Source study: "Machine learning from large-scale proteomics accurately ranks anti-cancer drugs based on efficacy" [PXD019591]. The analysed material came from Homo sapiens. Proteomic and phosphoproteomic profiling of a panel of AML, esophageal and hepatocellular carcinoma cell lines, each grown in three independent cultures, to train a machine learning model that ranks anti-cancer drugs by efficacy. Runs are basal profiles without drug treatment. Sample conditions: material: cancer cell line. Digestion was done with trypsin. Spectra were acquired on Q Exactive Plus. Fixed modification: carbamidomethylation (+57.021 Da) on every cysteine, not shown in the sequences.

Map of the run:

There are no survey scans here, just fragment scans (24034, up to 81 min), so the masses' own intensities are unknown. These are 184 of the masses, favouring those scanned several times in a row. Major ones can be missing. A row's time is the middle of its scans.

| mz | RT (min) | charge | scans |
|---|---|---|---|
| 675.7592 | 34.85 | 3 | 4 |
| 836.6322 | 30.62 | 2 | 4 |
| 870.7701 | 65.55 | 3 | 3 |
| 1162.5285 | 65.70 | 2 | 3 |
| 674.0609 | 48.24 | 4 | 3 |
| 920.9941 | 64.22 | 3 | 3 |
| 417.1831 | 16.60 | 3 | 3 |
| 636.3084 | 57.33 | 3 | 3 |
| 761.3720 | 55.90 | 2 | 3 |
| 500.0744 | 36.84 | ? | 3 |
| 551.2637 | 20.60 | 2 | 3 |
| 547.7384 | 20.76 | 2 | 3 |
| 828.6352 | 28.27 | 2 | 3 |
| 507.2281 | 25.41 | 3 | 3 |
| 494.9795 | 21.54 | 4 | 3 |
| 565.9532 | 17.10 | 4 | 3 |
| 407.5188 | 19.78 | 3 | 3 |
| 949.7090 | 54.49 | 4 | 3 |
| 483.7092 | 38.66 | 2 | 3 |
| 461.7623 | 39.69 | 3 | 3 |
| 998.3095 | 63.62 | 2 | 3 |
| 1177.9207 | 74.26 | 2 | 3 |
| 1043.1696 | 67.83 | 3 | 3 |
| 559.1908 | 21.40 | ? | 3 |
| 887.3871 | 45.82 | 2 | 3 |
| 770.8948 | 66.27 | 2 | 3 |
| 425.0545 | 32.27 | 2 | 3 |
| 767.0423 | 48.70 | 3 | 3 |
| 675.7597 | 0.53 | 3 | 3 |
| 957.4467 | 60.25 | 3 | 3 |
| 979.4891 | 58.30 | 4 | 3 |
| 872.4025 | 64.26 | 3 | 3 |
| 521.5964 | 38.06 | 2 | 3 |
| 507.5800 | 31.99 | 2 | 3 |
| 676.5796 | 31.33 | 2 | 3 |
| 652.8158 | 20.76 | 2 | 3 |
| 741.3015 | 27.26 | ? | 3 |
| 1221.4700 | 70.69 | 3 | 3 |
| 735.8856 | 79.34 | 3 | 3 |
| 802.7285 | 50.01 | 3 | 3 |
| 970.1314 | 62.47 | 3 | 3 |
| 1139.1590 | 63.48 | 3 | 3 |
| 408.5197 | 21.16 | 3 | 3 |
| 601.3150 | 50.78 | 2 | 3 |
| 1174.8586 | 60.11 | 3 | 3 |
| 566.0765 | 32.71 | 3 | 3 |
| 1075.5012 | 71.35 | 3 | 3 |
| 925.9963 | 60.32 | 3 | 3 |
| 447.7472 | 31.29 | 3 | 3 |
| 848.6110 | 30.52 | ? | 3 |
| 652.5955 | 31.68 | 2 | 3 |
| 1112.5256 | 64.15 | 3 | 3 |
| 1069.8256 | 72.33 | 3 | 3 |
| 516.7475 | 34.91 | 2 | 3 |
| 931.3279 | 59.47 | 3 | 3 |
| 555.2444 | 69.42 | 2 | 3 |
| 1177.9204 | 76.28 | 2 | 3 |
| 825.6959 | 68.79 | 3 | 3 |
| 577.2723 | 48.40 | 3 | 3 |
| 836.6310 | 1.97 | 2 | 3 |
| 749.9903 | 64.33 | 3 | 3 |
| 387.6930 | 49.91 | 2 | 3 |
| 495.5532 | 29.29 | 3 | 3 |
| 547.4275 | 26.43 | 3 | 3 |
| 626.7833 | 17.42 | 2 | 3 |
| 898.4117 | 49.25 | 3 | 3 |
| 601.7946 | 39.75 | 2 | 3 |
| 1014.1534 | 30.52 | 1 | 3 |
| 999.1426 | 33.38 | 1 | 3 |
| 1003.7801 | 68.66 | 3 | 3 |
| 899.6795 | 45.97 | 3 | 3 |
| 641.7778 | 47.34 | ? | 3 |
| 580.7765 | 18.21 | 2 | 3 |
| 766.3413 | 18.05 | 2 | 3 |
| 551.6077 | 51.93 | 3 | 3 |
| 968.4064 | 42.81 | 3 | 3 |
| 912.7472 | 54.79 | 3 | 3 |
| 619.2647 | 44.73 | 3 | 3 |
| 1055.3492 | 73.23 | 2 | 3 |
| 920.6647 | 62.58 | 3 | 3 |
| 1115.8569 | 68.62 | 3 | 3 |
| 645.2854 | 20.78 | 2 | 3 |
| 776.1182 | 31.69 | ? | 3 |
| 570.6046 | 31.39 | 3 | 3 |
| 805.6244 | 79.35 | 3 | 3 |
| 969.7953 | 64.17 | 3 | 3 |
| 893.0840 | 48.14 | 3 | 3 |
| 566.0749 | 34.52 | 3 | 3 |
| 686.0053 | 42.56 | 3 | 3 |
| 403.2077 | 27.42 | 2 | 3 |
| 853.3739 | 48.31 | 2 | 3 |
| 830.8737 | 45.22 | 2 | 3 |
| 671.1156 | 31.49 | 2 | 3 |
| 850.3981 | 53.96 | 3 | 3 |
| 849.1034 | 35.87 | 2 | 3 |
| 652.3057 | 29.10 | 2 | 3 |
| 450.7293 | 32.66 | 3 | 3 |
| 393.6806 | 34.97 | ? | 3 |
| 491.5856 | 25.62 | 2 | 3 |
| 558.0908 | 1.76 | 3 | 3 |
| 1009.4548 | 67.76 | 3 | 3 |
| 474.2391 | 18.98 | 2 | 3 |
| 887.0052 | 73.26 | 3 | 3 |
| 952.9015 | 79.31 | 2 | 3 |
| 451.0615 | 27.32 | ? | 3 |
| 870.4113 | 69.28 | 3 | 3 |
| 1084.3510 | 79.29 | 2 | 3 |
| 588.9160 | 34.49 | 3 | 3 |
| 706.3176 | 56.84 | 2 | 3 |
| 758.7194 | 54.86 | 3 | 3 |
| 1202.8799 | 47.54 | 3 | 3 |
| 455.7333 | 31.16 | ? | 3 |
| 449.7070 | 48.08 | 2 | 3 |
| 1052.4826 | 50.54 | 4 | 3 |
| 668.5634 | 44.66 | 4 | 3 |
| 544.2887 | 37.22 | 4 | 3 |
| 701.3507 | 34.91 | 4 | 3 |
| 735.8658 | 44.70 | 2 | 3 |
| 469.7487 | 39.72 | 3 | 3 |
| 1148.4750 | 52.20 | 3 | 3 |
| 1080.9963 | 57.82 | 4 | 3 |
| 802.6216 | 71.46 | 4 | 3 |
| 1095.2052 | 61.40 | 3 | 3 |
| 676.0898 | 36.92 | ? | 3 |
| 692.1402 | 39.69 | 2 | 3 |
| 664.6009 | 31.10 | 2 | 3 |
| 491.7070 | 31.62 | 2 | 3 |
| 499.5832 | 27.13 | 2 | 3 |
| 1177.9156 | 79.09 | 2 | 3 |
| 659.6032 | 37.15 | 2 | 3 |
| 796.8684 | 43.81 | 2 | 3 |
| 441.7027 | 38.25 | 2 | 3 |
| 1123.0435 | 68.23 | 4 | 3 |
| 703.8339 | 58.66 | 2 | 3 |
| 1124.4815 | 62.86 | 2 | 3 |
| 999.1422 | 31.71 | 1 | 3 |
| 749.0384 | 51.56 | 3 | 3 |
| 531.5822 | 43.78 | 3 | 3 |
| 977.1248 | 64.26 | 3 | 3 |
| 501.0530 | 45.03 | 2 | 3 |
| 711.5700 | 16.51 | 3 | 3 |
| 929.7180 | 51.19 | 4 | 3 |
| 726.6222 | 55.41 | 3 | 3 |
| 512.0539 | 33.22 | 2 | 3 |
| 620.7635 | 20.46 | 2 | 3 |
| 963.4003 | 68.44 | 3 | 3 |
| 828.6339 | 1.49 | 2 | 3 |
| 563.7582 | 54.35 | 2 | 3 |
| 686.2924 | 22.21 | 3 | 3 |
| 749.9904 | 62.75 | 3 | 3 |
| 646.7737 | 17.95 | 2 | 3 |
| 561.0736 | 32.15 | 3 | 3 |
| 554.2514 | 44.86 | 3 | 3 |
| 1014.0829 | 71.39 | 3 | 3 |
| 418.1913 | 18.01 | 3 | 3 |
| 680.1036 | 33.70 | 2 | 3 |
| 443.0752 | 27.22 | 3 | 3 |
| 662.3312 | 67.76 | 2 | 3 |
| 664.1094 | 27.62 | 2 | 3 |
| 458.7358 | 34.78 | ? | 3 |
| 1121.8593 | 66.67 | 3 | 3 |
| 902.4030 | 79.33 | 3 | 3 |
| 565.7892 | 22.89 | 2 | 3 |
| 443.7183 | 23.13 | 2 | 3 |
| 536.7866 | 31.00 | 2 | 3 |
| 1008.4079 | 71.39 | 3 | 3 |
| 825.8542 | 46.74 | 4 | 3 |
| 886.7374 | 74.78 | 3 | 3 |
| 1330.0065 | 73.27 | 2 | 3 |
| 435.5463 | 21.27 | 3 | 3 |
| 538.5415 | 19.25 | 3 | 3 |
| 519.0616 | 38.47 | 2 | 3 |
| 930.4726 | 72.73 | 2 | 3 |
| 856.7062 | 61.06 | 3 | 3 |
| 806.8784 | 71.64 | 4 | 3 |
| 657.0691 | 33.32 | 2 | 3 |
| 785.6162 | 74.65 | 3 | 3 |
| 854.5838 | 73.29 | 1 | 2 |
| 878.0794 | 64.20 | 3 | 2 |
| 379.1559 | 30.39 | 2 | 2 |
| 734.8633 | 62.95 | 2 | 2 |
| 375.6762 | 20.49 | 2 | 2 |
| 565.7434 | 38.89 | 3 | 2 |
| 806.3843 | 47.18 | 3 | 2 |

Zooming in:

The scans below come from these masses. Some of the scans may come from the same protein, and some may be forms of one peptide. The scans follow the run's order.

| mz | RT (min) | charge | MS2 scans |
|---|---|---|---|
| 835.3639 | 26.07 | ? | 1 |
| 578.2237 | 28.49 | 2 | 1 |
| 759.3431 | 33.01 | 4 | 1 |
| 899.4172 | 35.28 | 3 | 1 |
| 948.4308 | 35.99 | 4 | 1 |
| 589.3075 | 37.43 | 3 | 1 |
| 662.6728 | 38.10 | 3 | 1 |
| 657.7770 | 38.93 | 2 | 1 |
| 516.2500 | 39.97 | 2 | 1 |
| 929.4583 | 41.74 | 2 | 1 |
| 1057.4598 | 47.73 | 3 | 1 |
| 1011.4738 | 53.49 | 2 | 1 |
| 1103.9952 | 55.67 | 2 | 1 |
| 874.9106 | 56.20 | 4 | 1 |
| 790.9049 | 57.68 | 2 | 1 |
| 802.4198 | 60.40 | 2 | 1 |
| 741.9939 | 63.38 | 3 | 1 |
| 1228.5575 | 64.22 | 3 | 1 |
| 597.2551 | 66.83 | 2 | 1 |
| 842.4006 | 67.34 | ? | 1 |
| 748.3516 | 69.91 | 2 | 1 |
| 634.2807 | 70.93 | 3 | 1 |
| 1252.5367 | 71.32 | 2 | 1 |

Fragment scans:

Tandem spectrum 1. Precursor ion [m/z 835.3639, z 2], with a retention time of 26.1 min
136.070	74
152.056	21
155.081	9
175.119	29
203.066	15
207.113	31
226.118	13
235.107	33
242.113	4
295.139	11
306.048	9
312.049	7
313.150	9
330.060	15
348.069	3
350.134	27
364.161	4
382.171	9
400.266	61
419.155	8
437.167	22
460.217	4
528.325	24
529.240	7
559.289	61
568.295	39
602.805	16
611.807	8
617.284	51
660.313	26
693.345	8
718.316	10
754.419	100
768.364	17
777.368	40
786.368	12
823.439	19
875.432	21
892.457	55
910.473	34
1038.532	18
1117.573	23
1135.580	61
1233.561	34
What each peak is: 175.119 is y1 | 400.266 is y3 | 528.325 is y4 | 754.419 is y6 | 1233.561 is y11 | 617.284 is y11^2 | 718.316 is y13^2 | 235.107 is b2 | 350.134 is b3 | 437.167 is b4 | 823.439 is y7-H3PO4 | 910.473 is y8-H3PO4 | 1038.532 is y10-H3PO4 | 1135.580 is y11-H3PO4 | 568.295 is y11-H3PO4^2 | 611.807 is y12-H3PO4^2 | 419.155 is b4-H2O | 207.113 is a2 | 786.368 is parent-H3PO4^2 | 155.081 is internal-PG | 203.066 is internal-DS | 226.118 is internal-QP | 242.113 is internal-SPG | 313.150 is internal-SPGA
Proposed peptides:
1. YADSPGASS[Phospho]PEQPKR - 0.98
From: ETS-related transcription factor Elf-1 (ELF1, P32519)

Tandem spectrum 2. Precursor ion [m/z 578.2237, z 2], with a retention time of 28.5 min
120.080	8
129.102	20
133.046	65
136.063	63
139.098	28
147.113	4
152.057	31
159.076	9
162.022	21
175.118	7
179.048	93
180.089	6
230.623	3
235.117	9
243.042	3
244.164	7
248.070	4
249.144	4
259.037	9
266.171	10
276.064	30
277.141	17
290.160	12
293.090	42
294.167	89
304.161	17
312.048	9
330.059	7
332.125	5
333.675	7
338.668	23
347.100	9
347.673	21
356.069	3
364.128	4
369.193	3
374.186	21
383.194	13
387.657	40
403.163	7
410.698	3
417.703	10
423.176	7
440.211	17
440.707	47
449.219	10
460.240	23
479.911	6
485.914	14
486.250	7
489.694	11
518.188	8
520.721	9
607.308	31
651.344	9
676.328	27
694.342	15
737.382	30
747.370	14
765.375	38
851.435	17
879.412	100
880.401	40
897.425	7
What each peak is: 179.048 is y1 | 293.090 is y2 | 364.128 is y3 | 294.167 is b2 | 276.064 is y2-NH3 | 347.100 is y3-NH3 | 277.141 is b2-NH3 | 374.186 is b3-NH3 | 460.240 is b4-H3PO4 | 230.623 is b4-H3PO4^2 | 607.308 is b5-H3PO4 | 304.161 is b5-H3PO4^2 | 694.342 is b6-H3PO4 | 347.673 is b6-H3PO4^2 | 387.657 is b6-H2O^2 | 765.375 is b7-H3PO4 | 383.194 is b7-H3PO4^2 | 423.176 is b7-H2O^2 | 879.412 is b8-H3PO4 | 440.211 is b8-H3PO4^2 | 266.171 is a2 | 159.076 is internal-SA | 235.117 is internal-HP | 120.080 is immonium F
Proposed peptides:
1. RHPS[Phospho]FSANC - 0.95
From: Protein TASOR 2 (TASOR2, Q5VWN6)

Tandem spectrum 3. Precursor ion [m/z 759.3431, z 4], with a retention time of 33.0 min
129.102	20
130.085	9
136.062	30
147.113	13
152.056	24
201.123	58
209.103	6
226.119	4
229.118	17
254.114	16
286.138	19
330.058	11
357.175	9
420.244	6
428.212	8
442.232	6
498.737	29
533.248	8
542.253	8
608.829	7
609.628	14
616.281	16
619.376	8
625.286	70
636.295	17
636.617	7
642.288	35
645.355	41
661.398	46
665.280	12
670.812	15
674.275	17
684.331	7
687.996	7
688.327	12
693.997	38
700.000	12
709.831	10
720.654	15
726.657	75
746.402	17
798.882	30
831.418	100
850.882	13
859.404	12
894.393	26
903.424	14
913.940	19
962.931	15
What each peak is: 147.113 is y1 | 420.244 is y4 | 645.355 is y6 | 746.402 is y7 | 442.232 is y8^2 | 798.882 is y15^2 | 229.118 is b2 | 286.138 is b3 | 357.175 is b4 | 428.212 is b5 | 129.102 is y1-H2O | 130.085 is y1-NH3 | 684.331 is y13-NH3^2 | 670.812 is b14-H3PO4^2 | 201.123 is a2
Proposed peptides:
1. DLGAAAHYTGDKAS[Phospho]PDQNASTHTPQSSVK - 0.75
2. DLGAAAHYT[Phospho]GDKASPDQNASTHTPQSSVK - 0.10
3. something else - 0.15
The peaks do not settle the modification site.
From: Clathrin interactor 1 (CLINT1, Q14677)

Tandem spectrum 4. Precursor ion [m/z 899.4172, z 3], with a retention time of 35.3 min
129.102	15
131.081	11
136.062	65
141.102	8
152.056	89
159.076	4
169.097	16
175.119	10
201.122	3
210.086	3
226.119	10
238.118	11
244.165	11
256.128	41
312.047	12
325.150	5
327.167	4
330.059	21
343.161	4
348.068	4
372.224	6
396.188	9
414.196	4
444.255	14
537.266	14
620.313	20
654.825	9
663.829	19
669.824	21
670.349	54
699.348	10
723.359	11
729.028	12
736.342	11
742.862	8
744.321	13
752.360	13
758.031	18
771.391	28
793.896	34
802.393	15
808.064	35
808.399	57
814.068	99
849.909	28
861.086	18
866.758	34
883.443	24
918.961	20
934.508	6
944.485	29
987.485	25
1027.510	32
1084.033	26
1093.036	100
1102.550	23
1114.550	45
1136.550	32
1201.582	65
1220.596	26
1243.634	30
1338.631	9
What each peak is: 175.119 is y1 | 159.076 is b2 | 256.128 is b3 | 327.167 is b4 | 414.196 is b5 | 1102.550 is b12 | 699.348 is b15^2 | 742.862 is b16^2 | 444.255 is y4-H3PO4 | 670.349 is y6-H3PO4 | 771.391 is y7-H3PO4 | 1027.510 is y10-H3PO4 | 1114.550 is y11-H3PO4 | 1201.582 is y12-H3PO4 | 1338.631 is y13-H3PO4 | 669.824 is y13-H3PO4^2 | 883.443 is y18-H3PO4^2 | 918.961 is y19-H3PO4^2 | 987.485 is y20-H3PO4^2 | 1093.036 is y22-H3PO4^2 | 1136.550 is y23-H3PO4^2 | 1220.596 is y25-H3PO4^2 | 238.118 is b3-H2O | 396.188 is b5-H2O | 131.081 is a2 | 866.758 is parent-H3PO4^3 | 141.102 is internal-AP-CO | 169.097 is internal-AP | 201.122 is internal-LS
Proposed peptides:
1. SAPASPNHAGVLSAHSSGAQTPES[Phospho]LSR - 0.50
2. SAPASPNHAGVLSAHSSGAQTPESLS[Phospho]R - 0.45
The peaks do not settle the modification site.
From: Forkhead box protein K2 (FOXK2, Q01167)

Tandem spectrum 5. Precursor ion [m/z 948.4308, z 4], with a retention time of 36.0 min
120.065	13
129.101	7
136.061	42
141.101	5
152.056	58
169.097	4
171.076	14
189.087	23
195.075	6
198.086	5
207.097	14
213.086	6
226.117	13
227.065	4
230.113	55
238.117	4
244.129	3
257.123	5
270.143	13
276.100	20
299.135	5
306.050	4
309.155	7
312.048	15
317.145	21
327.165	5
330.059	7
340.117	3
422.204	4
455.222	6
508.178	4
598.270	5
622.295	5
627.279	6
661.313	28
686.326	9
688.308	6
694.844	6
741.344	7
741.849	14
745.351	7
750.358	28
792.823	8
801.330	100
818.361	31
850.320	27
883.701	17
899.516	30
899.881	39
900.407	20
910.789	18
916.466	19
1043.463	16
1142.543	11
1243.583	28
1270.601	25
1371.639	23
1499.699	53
What each peak is: 120.065 is y1 | 207.097 is y2 | 661.313 is y6 | 230.113 is b2 | 317.145 is b3 | 818.361 is b7 | 1043.463 is b9 | 1243.583 is b11 | 622.295 is b11^2 | 1371.639 is b12 | 686.326 is b12^2 | 1499.699 is b13 | 750.358 is b13^2 | 189.087 is y2-H2O | 213.086 is b2-NH3 | 299.135 is b3-H2O | 801.330 is b7-NH3 | 741.344 is b13-H2O^2 | 141.101 is internal-PA-CO | 169.097 is internal-PA | 226.117 is internal-PQ | 257.123 is internal-QQ | 270.143 is internal-PAT | 309.155 is internal-TPQ-H2O | 327.165 is internal-TPQ | 455.222 is internal-PQTQ
Proposed peptides:
1. TQSEESRPQSLQQPATSTTETPAS[Phospho]PAHTTPQTQST - 0.30
2. TQSEESRPQSLQQPATSTTETPASPAHTT[Phospho]PQTQST - 0.15
3. TQSEESRPQSLQQPATSTTET[Phospho]PASPAHTTPQTQST - 0.15
4. TQSEESRPQSLQQPATS[Phospho]TTETPASPAHTTPQTQST - 0.05
5. something else - 0.35
The peaks do not settle the modification site.
From: Cyclic AMP-dependent transcription factor ATF-2 (ATF2, P15336), if the peptide is right

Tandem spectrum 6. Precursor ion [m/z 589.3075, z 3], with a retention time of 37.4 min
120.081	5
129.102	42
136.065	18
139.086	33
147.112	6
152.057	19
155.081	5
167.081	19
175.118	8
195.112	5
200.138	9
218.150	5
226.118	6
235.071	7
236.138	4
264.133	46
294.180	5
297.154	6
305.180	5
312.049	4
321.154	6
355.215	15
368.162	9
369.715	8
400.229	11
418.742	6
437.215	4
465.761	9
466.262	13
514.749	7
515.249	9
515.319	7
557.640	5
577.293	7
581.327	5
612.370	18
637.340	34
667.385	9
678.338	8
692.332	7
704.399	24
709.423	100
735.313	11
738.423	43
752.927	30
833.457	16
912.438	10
What each peak is: 175.118 is y1 | 400.229 is y3 | 735.313 is y6 | 368.162 is y6^2 | 514.749 is y9^2 | 667.385 is b7 | 738.423 is b8 | 369.715 is b8^2 | 637.340 is y6-H3PO4 | 833.457 is y8-H3PO4 | 465.761 is y9-H3PO4^2 | 294.180 is internal-PPV
Proposed peptides:
1. ALRPSAAAPPVPAS[Phospho]PQR - 0.85
2. something else - 0.15
From: DNA-binding protein RFX2 (RFX2, P48378)

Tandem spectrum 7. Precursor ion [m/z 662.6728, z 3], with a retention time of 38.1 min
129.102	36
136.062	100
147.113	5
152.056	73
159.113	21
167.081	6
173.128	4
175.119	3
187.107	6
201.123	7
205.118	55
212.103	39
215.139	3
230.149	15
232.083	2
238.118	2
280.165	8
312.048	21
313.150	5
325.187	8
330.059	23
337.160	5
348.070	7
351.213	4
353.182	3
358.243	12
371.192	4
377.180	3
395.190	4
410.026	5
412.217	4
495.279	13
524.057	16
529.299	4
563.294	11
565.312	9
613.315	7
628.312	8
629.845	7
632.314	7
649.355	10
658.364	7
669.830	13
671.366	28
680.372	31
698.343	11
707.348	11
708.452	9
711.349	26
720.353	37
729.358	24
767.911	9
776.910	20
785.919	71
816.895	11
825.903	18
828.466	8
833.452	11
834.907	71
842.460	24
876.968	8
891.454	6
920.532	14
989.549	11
What each peak is: 205.118 is y2 | 529.299 is y5 | 230.149 is b2 | 358.243 is b3 | 708.452 is b6 | 920.532 is b8 | 628.312 is b11^2 | 729.358 is b13^2 | 834.907 is b15^2 | 891.454 is b16^2 | 187.107 is y2-H2O | 613.315 is y6-NH3 | 989.549 is b9-H3PO4 | 495.279 is b9-H3PO4^2 | 629.845 is b12-H3PO4^2 | 669.830 is b12-H2O^2 | 680.372 is b13-H3PO4^2 | 720.353 is b13-H2O^2 | 785.919 is b15-H3PO4^2 | 825.903 is b15-H2O^2 | 842.460 is b16-H3PO4^2 | 173.128 is internal-IS-CO | 201.123 is internal-IS | 212.103 is internal-PN | 313.150 is internal-TPN | 325.187 is internal-PNI | 351.213 is internal-PPR | 371.192 is internal-PATT | 412.217 is internal-PNIS | 563.294 is internal-PPRPD
Proposed peptides:
1. KTKPPRPDS[Phospho]PATTPNISV - 0.99
From: ETS-related transcription factor Elf-1 (ELF1, P32519)

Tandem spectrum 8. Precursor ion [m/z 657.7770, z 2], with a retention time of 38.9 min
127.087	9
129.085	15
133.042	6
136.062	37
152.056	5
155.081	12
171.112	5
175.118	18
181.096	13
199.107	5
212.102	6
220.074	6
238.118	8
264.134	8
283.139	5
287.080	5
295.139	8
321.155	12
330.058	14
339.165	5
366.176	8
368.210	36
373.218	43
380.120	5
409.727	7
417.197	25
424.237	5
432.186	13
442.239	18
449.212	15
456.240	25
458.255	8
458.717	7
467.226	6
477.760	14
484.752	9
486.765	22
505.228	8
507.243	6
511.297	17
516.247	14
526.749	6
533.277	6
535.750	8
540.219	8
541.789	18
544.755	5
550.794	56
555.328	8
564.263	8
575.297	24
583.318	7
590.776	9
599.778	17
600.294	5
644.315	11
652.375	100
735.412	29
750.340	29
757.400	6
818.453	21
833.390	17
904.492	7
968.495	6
What each peak is: 175.118 is y1 | 373.218 is y3 | 540.219 is y4 | 283.139 is b4 | 442.239 is y4-H3PO4 | 555.328 is y5-H3PO4 | 652.375 is y6-H3PO4 | 833.390 is y7-H3PO4 | 417.197 is y7-H3PO4^2 | 516.247 is y9-H3PO4^2 | 544.755 is y10-H3PO4^2 | 366.176 is b5-H2O | 467.226 is b6-H3PO4 | 212.102 is internal-GGP | 380.120 is internal-PTT[Phospho]
Proposed peptides:
1. AGGPTT[Phospho]PLS[Phospho]PTR - 0.98
From: Lamin-B1 (LMNB1, P20700)

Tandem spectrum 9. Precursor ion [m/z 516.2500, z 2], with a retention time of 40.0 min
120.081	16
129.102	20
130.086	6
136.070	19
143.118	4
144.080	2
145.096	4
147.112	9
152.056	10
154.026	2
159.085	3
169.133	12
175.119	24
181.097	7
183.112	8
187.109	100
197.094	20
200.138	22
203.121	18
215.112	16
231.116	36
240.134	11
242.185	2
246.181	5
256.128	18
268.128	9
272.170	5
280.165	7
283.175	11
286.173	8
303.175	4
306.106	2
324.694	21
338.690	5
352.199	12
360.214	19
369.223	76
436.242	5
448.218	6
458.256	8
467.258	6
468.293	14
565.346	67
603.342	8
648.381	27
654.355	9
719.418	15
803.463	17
What each peak is: 175.119 is y1 | 272.170 is y2 | 369.223 is y3 | 468.293 is y4 | 565.346 is y5 | 283.175 is y5^2 | 352.199 is y3-NH3 | 648.381 is y6-H3PO4 | 324.694 is y6-H3PO4^2 | 719.418 is y7-H3PO4 | 360.214 is y7-H3PO4^2 | 197.094 is b2-H2O | 268.128 is b3-H2O | 187.109 is a2 | 467.258 is parent-H3PO4^2
Proposed peptides:
1. [Acetyl]-ATAT[Phospho]PVPPR - 0.99
From: Lamin-B1 (LMNB1, P20700)

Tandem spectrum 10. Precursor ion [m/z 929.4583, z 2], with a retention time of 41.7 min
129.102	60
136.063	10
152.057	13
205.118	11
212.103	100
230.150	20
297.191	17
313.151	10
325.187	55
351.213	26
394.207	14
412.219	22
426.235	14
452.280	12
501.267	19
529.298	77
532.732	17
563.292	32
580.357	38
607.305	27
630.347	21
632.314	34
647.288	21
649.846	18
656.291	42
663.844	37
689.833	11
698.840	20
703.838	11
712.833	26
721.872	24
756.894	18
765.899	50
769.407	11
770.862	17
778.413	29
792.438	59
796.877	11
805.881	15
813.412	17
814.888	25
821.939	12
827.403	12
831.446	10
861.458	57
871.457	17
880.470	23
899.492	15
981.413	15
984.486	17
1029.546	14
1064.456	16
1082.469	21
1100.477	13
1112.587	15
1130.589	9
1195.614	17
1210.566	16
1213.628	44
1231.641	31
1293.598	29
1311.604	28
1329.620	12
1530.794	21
Relative to scan 7, this peptide measures about 128.09 Da lighter. Shared peaks include scan 7's y2 and y5. Shifted by that mass, divided by the ion's charge: that scan's b3 to 230.150 (b2 here), b6 to 580.357 (b5 here), b8 to 792.438 (b7 here), b15^2 to 770.862 (b14^2 here), b16^2 to 827.403 (b15^2 here).
What each peak is: 205.118 is y2 | 529.298 is y5 | 630.347 is y6 | 814.888 is y15^2 | 230.150 is b2 | 580.357 is b5 | 792.438 is b7 | 1329.620 is b12 | 770.862 is b14^2 | 827.403 is b15^2 | 1530.794 is y15-H3PO4 | 765.899 is y15-H3PO4^2 | 805.881 is y15-H2O^2 | 861.458 is b8-H3PO4 | 1029.546 is b10-H3PO4 | 1130.589 is b11-H3PO4 | 1210.566 is b11-H2O | 1231.641 is b12-H3PO4 | 1311.604 is b12-H2O | 721.872 is b14-H3PO4^2 | 778.413 is b15-H3PO4^2 | 821.939 is b16-H3PO4^2 | 880.470 is parent-H3PO4^2 | 212.103 is internal-PN | 313.151 is internal-TPN | 325.187 is internal-PNI | 351.213 is internal-PPR | 412.219 is internal-PNIS | 426.235 is internal-TPNI | 563.292 is internal-PPRPD
Proposed peptides:
1. TKPPRPDS[Phospho]PATTPNISV - 0.98
From: ETS-related transcription factor Elf-1 (ELF1, P32519)

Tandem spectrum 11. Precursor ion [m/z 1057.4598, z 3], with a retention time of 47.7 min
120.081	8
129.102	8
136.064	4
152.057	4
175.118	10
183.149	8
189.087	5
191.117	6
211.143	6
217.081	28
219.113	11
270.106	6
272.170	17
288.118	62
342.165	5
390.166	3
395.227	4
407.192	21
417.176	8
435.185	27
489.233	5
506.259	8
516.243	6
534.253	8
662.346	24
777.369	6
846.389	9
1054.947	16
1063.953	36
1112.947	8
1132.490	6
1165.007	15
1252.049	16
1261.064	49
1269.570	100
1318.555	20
What each peak is: no assignments
Proposed peptides: no reliable match

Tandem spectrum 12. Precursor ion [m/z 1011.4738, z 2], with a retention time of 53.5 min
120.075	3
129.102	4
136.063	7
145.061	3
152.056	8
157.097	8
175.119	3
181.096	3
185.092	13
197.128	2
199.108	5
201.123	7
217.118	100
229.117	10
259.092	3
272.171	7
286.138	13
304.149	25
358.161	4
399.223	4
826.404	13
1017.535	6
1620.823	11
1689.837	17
What each peak is: 217.118 is y2 | 304.149 is y3 | 229.117 is b2 | 358.161 is b3 | 826.404 is b8 | 199.108 is y2-H2O | 286.138 is y3-H2O | 399.223 is y4-H2O | 1620.823 is b16-H3PO4 | 201.123 is a2 | 157.097 is internal-SP-CO | 185.092 is internal-SP | 259.092 is internal-EE
Proposed peptides:
1. VEEASPGRPSS[Phospho]VDTLLSPT - 0.35
2. VEEASPGRPS[Phospho]SVDTLLSPT - 0.35
3. VEEASPGRPSSVDT[Phospho]LLSPT - 0.15
4. something else - 0.15
The peaks do not settle the modification site.
From: Heat shock factor protein 1 (HSF1, Q00613)

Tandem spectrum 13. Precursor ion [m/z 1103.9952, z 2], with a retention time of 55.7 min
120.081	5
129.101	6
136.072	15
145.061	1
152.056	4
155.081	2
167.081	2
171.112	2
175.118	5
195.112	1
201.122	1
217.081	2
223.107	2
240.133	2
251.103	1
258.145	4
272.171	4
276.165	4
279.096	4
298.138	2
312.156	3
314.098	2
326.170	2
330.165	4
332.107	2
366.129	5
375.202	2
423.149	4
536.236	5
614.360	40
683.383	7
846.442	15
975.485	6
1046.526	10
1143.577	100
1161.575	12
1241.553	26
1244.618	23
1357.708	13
What each peak is: 175.118 is y1 | 276.165 is y2 | 614.360 is y5 | 1241.553 is y10 | 171.112 is b2 | 258.145 is b3 | 536.236 is b5 | 683.383 is y6-H3PO4 | 846.442 is y7-H3PO4 | 975.485 is y8-H3PO4 | 1046.526 is y9-H3PO4 | 1143.577 is y10-H3PO4 | 1244.618 is y11-H3PO4 | 1357.708 is y12-H3PO4 | 240.133 is b3-H2O | 145.061 is internal-GS | 217.081 is internal-SE | 223.107 is internal-SY-CO | 251.103 is internal-SY | 279.096 is internal-YD | 298.138 is internal-PAE | 312.156 is internal-SEL-H2O | 314.098 is internal-DSE-H2O | 330.165 is internal-SEL | 332.107 is internal-DSE | 366.129 is internal-SYD | 423.149 is internal-GSYD
Proposed peptides:
1. LGSYDSELTPAEYS[Phospho]PQLTR - 0.90
From: Mitotic spindle assembly checkpoint protein MAD1 (MAD1L1, Q9Y6D9)

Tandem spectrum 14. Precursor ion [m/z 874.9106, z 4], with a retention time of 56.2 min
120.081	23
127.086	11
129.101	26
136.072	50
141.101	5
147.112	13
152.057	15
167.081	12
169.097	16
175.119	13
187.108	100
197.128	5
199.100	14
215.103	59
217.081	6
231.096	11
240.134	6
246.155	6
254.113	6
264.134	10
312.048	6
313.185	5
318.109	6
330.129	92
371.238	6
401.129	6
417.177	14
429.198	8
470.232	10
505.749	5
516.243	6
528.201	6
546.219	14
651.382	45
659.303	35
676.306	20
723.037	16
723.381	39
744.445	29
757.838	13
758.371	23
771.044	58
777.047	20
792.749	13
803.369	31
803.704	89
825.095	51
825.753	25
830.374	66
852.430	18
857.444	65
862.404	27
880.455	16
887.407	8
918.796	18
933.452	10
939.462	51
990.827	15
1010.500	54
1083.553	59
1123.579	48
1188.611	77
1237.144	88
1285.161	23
What each peak is: 175.119 is y1 | 371.238 is y3 | 723.381 is y6 | 852.430 is y7 | 939.462 is y8 | 470.232 is y8^2 | 1010.500 is y9 | 505.749 is y9^2 | 1123.579 is y10 | 1083.553 is y19^2 | 1188.611 is y21^2 | 792.749 is y21^3 | 1237.144 is y22^2 | 825.095 is y22^3 | 857.444 is y23^3 | 215.103 is b2 | 330.129 is b3 | 429.198 is b4 | 187.108 is a2 | 197.128 is internal-PV | 217.081 is internal-SE | 120.081 is immonium F
Proposed peptides:
1. DVDVSEDS[Phospho]PPPLPERTPESFVLASEHNTPVR - 0.70
2. DVDVS[Phospho]EDSPPPLPERTPESFVLASEHNTPVR - 0.15
The peaks do not settle the modification site.
From: Tyrosine-protein phosphatase non-receptor type 12 (PTPN12, Q05209)

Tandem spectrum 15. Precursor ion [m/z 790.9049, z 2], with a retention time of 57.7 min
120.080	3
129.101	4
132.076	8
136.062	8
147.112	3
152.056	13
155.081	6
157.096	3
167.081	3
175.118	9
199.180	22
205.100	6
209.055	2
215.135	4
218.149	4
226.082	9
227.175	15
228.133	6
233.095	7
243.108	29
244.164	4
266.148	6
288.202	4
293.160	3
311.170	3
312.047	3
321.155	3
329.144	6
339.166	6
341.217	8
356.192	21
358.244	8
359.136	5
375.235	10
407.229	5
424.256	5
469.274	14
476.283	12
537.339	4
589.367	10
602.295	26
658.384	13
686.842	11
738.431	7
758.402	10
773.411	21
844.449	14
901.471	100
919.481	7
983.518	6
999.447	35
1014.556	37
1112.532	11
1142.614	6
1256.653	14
What each peak is: 175.118 is y1 | 288.202 is y2 | 375.235 is y3 | 476.283 is y4 | 589.367 is y5 | 999.447 is y9 | 1112.532 is y10 | 227.175 is b2 | 341.217 is b3 | 469.274 is b4 | 658.384 is y6-H3PO4 | 773.411 is y7-H3PO4 | 844.449 is y8-H3PO4 | 901.471 is y9-H3PO4 | 1014.556 is y10-H3PO4 | 1142.614 is y11-H3PO4 | 1256.653 is y12-H3PO4 | 199.180 is a2 | 228.133 is internal-LN | 243.108 is internal-NQ | 356.192 is internal-LNQ
Proposed peptides:
1. ILNQLGADS[Phospho]LTSLR - 0.99
From: Transcription factor BTF3 (BTF3, P20290)

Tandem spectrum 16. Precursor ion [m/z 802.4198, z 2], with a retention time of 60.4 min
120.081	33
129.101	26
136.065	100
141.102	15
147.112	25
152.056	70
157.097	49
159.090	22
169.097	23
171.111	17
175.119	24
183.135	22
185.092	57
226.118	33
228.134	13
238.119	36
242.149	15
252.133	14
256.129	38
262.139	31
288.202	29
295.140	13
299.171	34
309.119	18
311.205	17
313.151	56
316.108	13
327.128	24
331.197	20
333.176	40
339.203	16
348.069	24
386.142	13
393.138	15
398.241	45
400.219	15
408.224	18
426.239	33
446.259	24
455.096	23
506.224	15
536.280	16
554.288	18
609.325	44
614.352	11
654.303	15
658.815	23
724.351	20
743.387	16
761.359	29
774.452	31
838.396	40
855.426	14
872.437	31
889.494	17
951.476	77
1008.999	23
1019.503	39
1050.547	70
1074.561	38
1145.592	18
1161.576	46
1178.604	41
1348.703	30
What each peak is: 147.112 is y1 | 262.139 is y2 | 333.176 is y3 | 446.259 is y4 | 609.325 is y5 | 724.351 is y6 | 838.396 is y7 | 951.476 is y8 | 1050.547 is y9 | 1178.604 is y10 | 1348.703 is y12 | 185.092 is b2 | 256.129 is b3 | 313.151 is b4 | 426.239 is b5 | 554.288 is b6 | 129.101 is y1-H2O | 1161.576 is y10-NH3 | 238.119 is b3-H2O | 295.140 is b4-H2O | 408.224 is b5-H2O | 536.280 is b6-H2O | 157.097 is a2 | 228.134 is a3 | 398.241 is a5 | 141.102 is internal-PA-CO | 169.097 is internal-PA | 226.118 is internal-PAG | 242.149 is internal-LQ | 299.171 is internal-GLQ | 339.203 is internal-PAGL | 393.138 is internal-NDY | 506.224 is internal-LNDY
Proposed peptides:
1. SPAGLQVLNDYLADK - 0.99
From: Elongation factor 1-beta (EEF1B2, P24534)

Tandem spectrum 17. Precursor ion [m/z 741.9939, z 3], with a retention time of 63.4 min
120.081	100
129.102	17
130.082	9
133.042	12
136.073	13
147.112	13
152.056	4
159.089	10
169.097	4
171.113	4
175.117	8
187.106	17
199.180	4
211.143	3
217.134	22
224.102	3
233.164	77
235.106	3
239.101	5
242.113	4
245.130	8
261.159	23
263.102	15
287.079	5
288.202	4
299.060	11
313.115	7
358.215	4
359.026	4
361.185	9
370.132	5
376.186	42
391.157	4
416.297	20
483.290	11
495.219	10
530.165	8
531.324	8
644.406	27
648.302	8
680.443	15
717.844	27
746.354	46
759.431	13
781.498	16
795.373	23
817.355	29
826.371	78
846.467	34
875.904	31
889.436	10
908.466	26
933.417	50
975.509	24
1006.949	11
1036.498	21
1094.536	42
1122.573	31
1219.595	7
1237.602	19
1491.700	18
What each peak is: 147.112 is y1 | 416.297 is y3 | 531.324 is y4 | 644.406 is y5 | 759.431 is y6 | 846.467 is y7 | 975.509 is y8 | 1122.573 is y9 | 1237.602 is y10 | 261.159 is b2 | 376.186 is b3 | 129.102 is y1-H2O | 1219.595 is y10-H2O | 717.844 is y12-H3PO4^2 | 1491.700 is y13-H3PO4 | 746.354 is y13-H3PO4^2 | 826.371 is y14-H3PO4^2 | 875.904 is y15-H3PO4^2 | 933.417 is y16-H3PO4^2 | 1006.949 is y17-H3PO4^2 | 233.164 is a2 | 235.106 is internal-FD-CO | 263.102 is internal-FD | 120.081 is immonium F | 133.042 is immonium C(cam)
Proposed peptides:
1. LFDVCGS[Phospho]QDFESDLDRLK - 0.99
From: DNA repair protein RAD50 (RAD50, Q92878)

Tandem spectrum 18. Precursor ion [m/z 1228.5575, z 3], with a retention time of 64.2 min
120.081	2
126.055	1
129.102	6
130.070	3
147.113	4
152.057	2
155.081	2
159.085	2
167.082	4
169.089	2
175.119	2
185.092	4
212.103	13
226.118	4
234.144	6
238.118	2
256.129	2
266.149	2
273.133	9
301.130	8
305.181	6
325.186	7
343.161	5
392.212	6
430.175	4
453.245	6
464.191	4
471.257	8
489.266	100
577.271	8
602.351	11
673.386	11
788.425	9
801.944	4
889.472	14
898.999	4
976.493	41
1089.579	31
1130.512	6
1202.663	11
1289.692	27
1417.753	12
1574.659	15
What each peak is: 147.113 is y1 | 234.144 is y2 | 305.181 is y3 | 392.212 is y4 | 489.266 is y5 | 602.351 is y6 | 673.386 is y7 | 976.493 is y10 | 1089.579 is y11 | 1202.663 is y12 | 1289.692 is y13 | 1417.753 is y14 | 301.130 is b2 | 430.175 is b3 | 1130.512 is b9 | 1574.659 is b13 | 129.102 is y1-H2O | 471.257 is y5-H2O | 273.133 is a2 | 167.082 is internal-PS-H2O | 185.092 is internal-PS | 212.103 is internal-NP | 238.118 is internal-PSA-H2O | 256.129 is internal-PSA | 325.186 is internal-PNL | 343.161 is internal-PSAS | 453.245 is internal-PNLQ
Proposed peptides:
1. NWEDNTEKLEDAESS[Phospho]NPNLQSLLSTDALPSASK - 0.65
2. NWEDNTEKLEDAES[Phospho]SNPNLQSLLSTDALPSASK - 0.35
The peaks do not settle the modification site.
From: Histone chaperone ASF1A (ASF1A, Q9Y294)

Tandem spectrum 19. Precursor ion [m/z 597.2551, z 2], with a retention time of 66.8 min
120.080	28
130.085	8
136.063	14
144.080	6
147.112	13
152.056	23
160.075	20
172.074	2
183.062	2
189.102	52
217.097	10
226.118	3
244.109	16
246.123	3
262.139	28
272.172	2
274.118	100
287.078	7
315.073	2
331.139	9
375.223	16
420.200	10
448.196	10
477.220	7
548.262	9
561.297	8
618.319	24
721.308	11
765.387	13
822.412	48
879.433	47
What each peak is: 147.112 is y1 | 262.139 is y2 | 375.223 is y3 | 561.297 is y4 | 618.319 is y5 | 765.387 is y6 | 822.412 is y7 | 879.433 is y8 | 315.073 is b2 | 130.085 is y1-NH3 | 217.097 is b2-H3PO4 | 274.118 is b3-H3PO4 | 331.139 is b4-H3PO4 | 721.308 is b7-H3PO4 | 287.078 is a2 | 548.262 is parent-H3PO4^2 | 244.109 is internal-GW | 448.196 is internal-GFGW | 120.080 is immonium F
Proposed peptides:
1. S[Phospho]FGGFGWIDK - 0.99
From: Rap1 GTPase-activating protein 2 (RAP1GAP2, Q684P5)

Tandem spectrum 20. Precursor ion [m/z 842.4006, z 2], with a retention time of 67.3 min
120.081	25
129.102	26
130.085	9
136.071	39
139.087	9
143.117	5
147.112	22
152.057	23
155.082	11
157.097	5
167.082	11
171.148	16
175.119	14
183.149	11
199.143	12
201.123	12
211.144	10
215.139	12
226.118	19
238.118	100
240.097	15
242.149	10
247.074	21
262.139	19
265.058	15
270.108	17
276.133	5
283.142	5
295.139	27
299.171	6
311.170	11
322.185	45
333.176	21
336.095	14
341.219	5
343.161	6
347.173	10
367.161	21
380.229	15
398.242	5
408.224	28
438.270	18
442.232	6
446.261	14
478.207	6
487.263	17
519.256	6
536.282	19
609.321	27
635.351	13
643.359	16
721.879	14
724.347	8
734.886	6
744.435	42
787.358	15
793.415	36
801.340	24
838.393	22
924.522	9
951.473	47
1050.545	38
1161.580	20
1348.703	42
Against scan 16, this peptide measures about 79.96 Da heavier. Shared peaks include scan 16's y3, y4, y5, y6, y7, y8, y9 and y12. Shifted by that mass: scan 16's b2 to 265.058, b3 to 336.095.
What each peak is: 147.112 is y1 | 262.139 is y2 | 333.176 is y3 | 446.261 is y4 | 609.321 is y5 | 724.347 is y6 | 838.393 is y7 | 951.473 is y8 | 1050.545 is y9 | 1348.703 is y12 | 265.058 is b2 | 336.095 is b3 | 129.102 is y1-H2O | 130.085 is y1-NH3 | 1161.580 is y10-NH3 | 167.082 is b2-H3PO4 | 238.118 is b3-H3PO4 | 295.139 is b4-H3PO4 | 408.224 is b5-H3PO4 | 536.282 is b6-H3PO4 | 635.351 is b7-H3PO4 | 793.415 is parent-H3PO4^2 | 226.118 is internal-PAG | 242.149 is internal-LQ | 299.171 is internal-GLQ | 341.219 is internal-LQV | 343.161 is internal-LND | 398.242 is internal-GLQV
Proposed peptides:
1. S[Phospho]PAGLQVLNDYLADK - 0.99
From: Elongation factor 1-beta (EEF1B2, P24534)

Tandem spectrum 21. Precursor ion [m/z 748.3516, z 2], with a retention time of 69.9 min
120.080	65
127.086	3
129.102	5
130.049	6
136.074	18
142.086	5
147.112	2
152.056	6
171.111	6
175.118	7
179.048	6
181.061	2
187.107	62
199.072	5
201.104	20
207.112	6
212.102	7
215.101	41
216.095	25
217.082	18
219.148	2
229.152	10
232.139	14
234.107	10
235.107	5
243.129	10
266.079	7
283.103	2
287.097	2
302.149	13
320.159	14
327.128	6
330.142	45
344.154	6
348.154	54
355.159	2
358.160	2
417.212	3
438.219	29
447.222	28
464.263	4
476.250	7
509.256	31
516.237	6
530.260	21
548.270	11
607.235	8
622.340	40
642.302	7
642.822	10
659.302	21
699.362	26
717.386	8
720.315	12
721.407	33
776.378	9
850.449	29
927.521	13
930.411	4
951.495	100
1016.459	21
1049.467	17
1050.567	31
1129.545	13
What each peak is: 175.118 is y1 | 232.139 is y2 | 607.235 is y5 | 720.315 is y6 | 1049.467 is y9 | 348.154 is b3 | 447.222 is b4 | 548.270 is b5 | 776.378 is b7 | 438.219 is y4-H3PO4 | 509.256 is y5-H3PO4 | 622.340 is y6-H3PO4 | 721.407 is y7-H3PO4 | 850.449 is y8-H3PO4 | 930.411 is y8-H2O | 951.495 is y9-H3PO4 | 476.250 is y9-H3PO4^2 | 516.237 is y9-H2O^2 | 1050.567 is y10-H3PO4 | 330.142 is b3-H2O | 530.260 is b5-H2O | 659.302 is b6-H2O | 320.159 is a3 | 699.362 is parent-H3PO4^2 | 207.112 is internal-SF-CO | 235.107 is internal-SF | 120.080 is immonium F
Proposed peptides:
1. [Acetyl]-ASFVTEVLAHS[Phospho]GR - 0.99
From: Centromere/kinetochore protein zw10 homolog (ZW10, O43264)

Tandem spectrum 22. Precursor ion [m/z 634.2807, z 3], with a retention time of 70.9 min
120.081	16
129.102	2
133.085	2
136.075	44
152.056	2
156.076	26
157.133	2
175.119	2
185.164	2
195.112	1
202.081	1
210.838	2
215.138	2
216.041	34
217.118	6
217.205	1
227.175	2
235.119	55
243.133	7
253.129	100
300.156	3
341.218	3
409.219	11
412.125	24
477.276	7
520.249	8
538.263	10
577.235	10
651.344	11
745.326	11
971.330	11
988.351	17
What each peak is: 156.076 is y1 | 253.129 is y2 | 409.219 is y4 | 538.263 is y5 | 651.344 is y6 | 202.081 is b2 | 577.235 is b5 | 745.326 is b7 | 988.351 is b8 | 235.119 is y2-H2O | 520.249 is y5-H2O | 971.330 is b8-NH3 | 215.138 is internal-LE-CO | 243.133 is internal-LE | 300.156 is internal-LEG | 412.125 is internal-PAY[Phospho] | 120.081 is immonium F | 136.075 is immonium Y | 216.041 is immonium Y(ph)
Proposed peptides:
1. NSFNNPAY[Phospho]YVLEGVPH - 0.90
2. NSFNNPAYY[Phospho]VLEGVPH - 0.05
The peaks do not settle the modification site.
From: Phosphatidylinositol 3,4,5-trisphosphate 5-phosphatase 2 (INPPL1, O15357)

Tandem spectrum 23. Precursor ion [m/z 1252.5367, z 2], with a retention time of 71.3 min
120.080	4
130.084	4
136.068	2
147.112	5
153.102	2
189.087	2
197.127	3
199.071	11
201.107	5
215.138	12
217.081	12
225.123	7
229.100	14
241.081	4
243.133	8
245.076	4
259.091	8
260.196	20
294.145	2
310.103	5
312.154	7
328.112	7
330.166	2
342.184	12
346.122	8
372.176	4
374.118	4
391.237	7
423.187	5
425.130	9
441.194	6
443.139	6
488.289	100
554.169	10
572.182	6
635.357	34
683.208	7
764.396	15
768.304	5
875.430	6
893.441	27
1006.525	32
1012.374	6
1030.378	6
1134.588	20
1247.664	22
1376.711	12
What each peak is: 147.112 is y1 | 260.196 is y2 | 391.237 is y3 | 488.289 is y4 | 635.357 is y5 | 764.396 is y6 | 893.441 is y7 | 1006.525 is y8 | 1134.588 is y9 | 1247.664 is y10 | 1376.711 is y11 | 243.133 is b2 | 330.166 is b3 | 130.084 is y1-NH3 | 225.123 is b2-H2O | 312.154 is b3-H2O | 441.194 is b4-H2O | 1030.378 is b9-H3PO4 | 215.138 is a2 | 189.087 is internal-SE-CO | 199.071 is internal-SE-H2O | 201.107 is internal-PM-CO | 217.081 is internal-SE | 229.100 is internal-PM | 241.081 is internal-EE-H2O | 245.076 is internal-ED | 259.091 is internal-EE | 328.112 is internal-SEE-H2O | 342.184 is internal-PML | 346.122 is internal-SEE | 372.176 is internal-EEL | 374.118 is internal-EDE | 120.080 is immonium F
Proposed peptides:
1. ELSEES[Phospho]EDEELQLEEFPMLK - 0.90
2. ELS[Phospho]EESEDEELQLEEFPMLK - 0.10
The peaks do not settle the modification site.
From: DnaJ homolog subfamily C member 2 (DNAJC2, Q99543)

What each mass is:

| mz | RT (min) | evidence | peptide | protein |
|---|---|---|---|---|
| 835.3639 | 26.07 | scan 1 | YADSPGASS[Phospho]PEQPKR | ELF1 |
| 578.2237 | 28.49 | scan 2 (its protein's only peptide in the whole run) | RHPS[Phospho]FSANC | TASOR2 (rests on one peptide) |
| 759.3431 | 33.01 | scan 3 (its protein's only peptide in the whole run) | DLGAAAHYTGDKAS[Phospho]PDQNASTHTPQSSVK (site uncertain) | CLINT1 (rests on one peptide) |
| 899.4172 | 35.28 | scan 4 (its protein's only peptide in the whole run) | SAPASPNHAGVLSAHSSGAQTPES[Phospho]LSR (site uncertain) | FOXK2 (rests on one peptide) |
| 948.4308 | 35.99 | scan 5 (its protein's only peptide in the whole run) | TQSEESRPQSLQQPATSTTETPAS[Phospho]PAHTTPQTQST (only a guess) | ATF2, if the peptide is right (rests on one peptide) |
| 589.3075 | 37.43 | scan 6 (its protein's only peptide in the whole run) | ALRPSAAAPPVPAS[Phospho]PQR | RFX2 (rests on one peptide) |
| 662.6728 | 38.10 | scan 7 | KTKPPRPDS[Phospho]PATTPNISV | ELF1 |
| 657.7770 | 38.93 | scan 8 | AGGPTT[Phospho]PLS[Phospho]PTR | LMNB1 |
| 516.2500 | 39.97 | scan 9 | [Acetyl]-ATAT[Phospho]PVPPR | LMNB1 |
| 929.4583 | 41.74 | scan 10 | TKPPRPDS[Phospho]PATTPNISV | ELF1 |
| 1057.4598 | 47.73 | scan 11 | unknown | - |
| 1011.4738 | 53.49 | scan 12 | VEEASPGRPSS[Phospho]VDTLLSPT (site uncertain) | HSF1 |
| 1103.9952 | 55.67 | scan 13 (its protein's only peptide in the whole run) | LGSYDSELTPAEYS[Phospho]PQLTR | MAD1L1 (rests on one peptide) |
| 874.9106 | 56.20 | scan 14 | DVDVSEDS[Phospho]PPPLPERTPESFVLASEHNTPVR (site uncertain) | PTPN12 |
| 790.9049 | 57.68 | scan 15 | ILNQLGADS[Phospho]LTSLR | BTF3 |
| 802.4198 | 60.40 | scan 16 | SPAGLQVLNDYLADK | EEF1B2 |
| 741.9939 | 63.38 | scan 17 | LFDVCGS[Phospho]QDFESDLDRLK | RAD50 |
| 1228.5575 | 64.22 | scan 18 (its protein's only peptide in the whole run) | NWEDNTEKLEDAESS[Phospho]NPNLQSLLSTDALPSASK (site uncertain) | ASF1A (rests on one peptide) |
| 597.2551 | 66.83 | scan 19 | S[Phospho]FGGFGWIDK | RAP1GAP2 |
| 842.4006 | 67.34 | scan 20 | S[Phospho]PAGLQVLNDYLADK | EEF1B2 |
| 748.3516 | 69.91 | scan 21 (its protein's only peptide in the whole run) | [Acetyl]-ASFVTEVLAHS[Phospho]GR | ZW10 (rests on one peptide) |
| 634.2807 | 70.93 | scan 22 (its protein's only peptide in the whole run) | NSFNNPAY[Phospho]YVLEGVPH (site uncertain) | INPPL1 (rests on one peptide) |
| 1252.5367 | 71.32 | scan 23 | ELSEES[Phospho]EDEELQLEEFPMLK (site uncertain) | DNAJC2 |

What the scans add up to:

- Scans 1, 7 and 10: 3 peptides of ETS-related transcription factor Elf-1 (ELF1, P32519). These scans cover residues 160-174 and 179-196 of its 619 residues.
- Scans 8 and 9: 2 peptides of Lamin-B1 (LMNB1, P20700). These scans cover residues 2-10 and 15-26 of its 586 residues.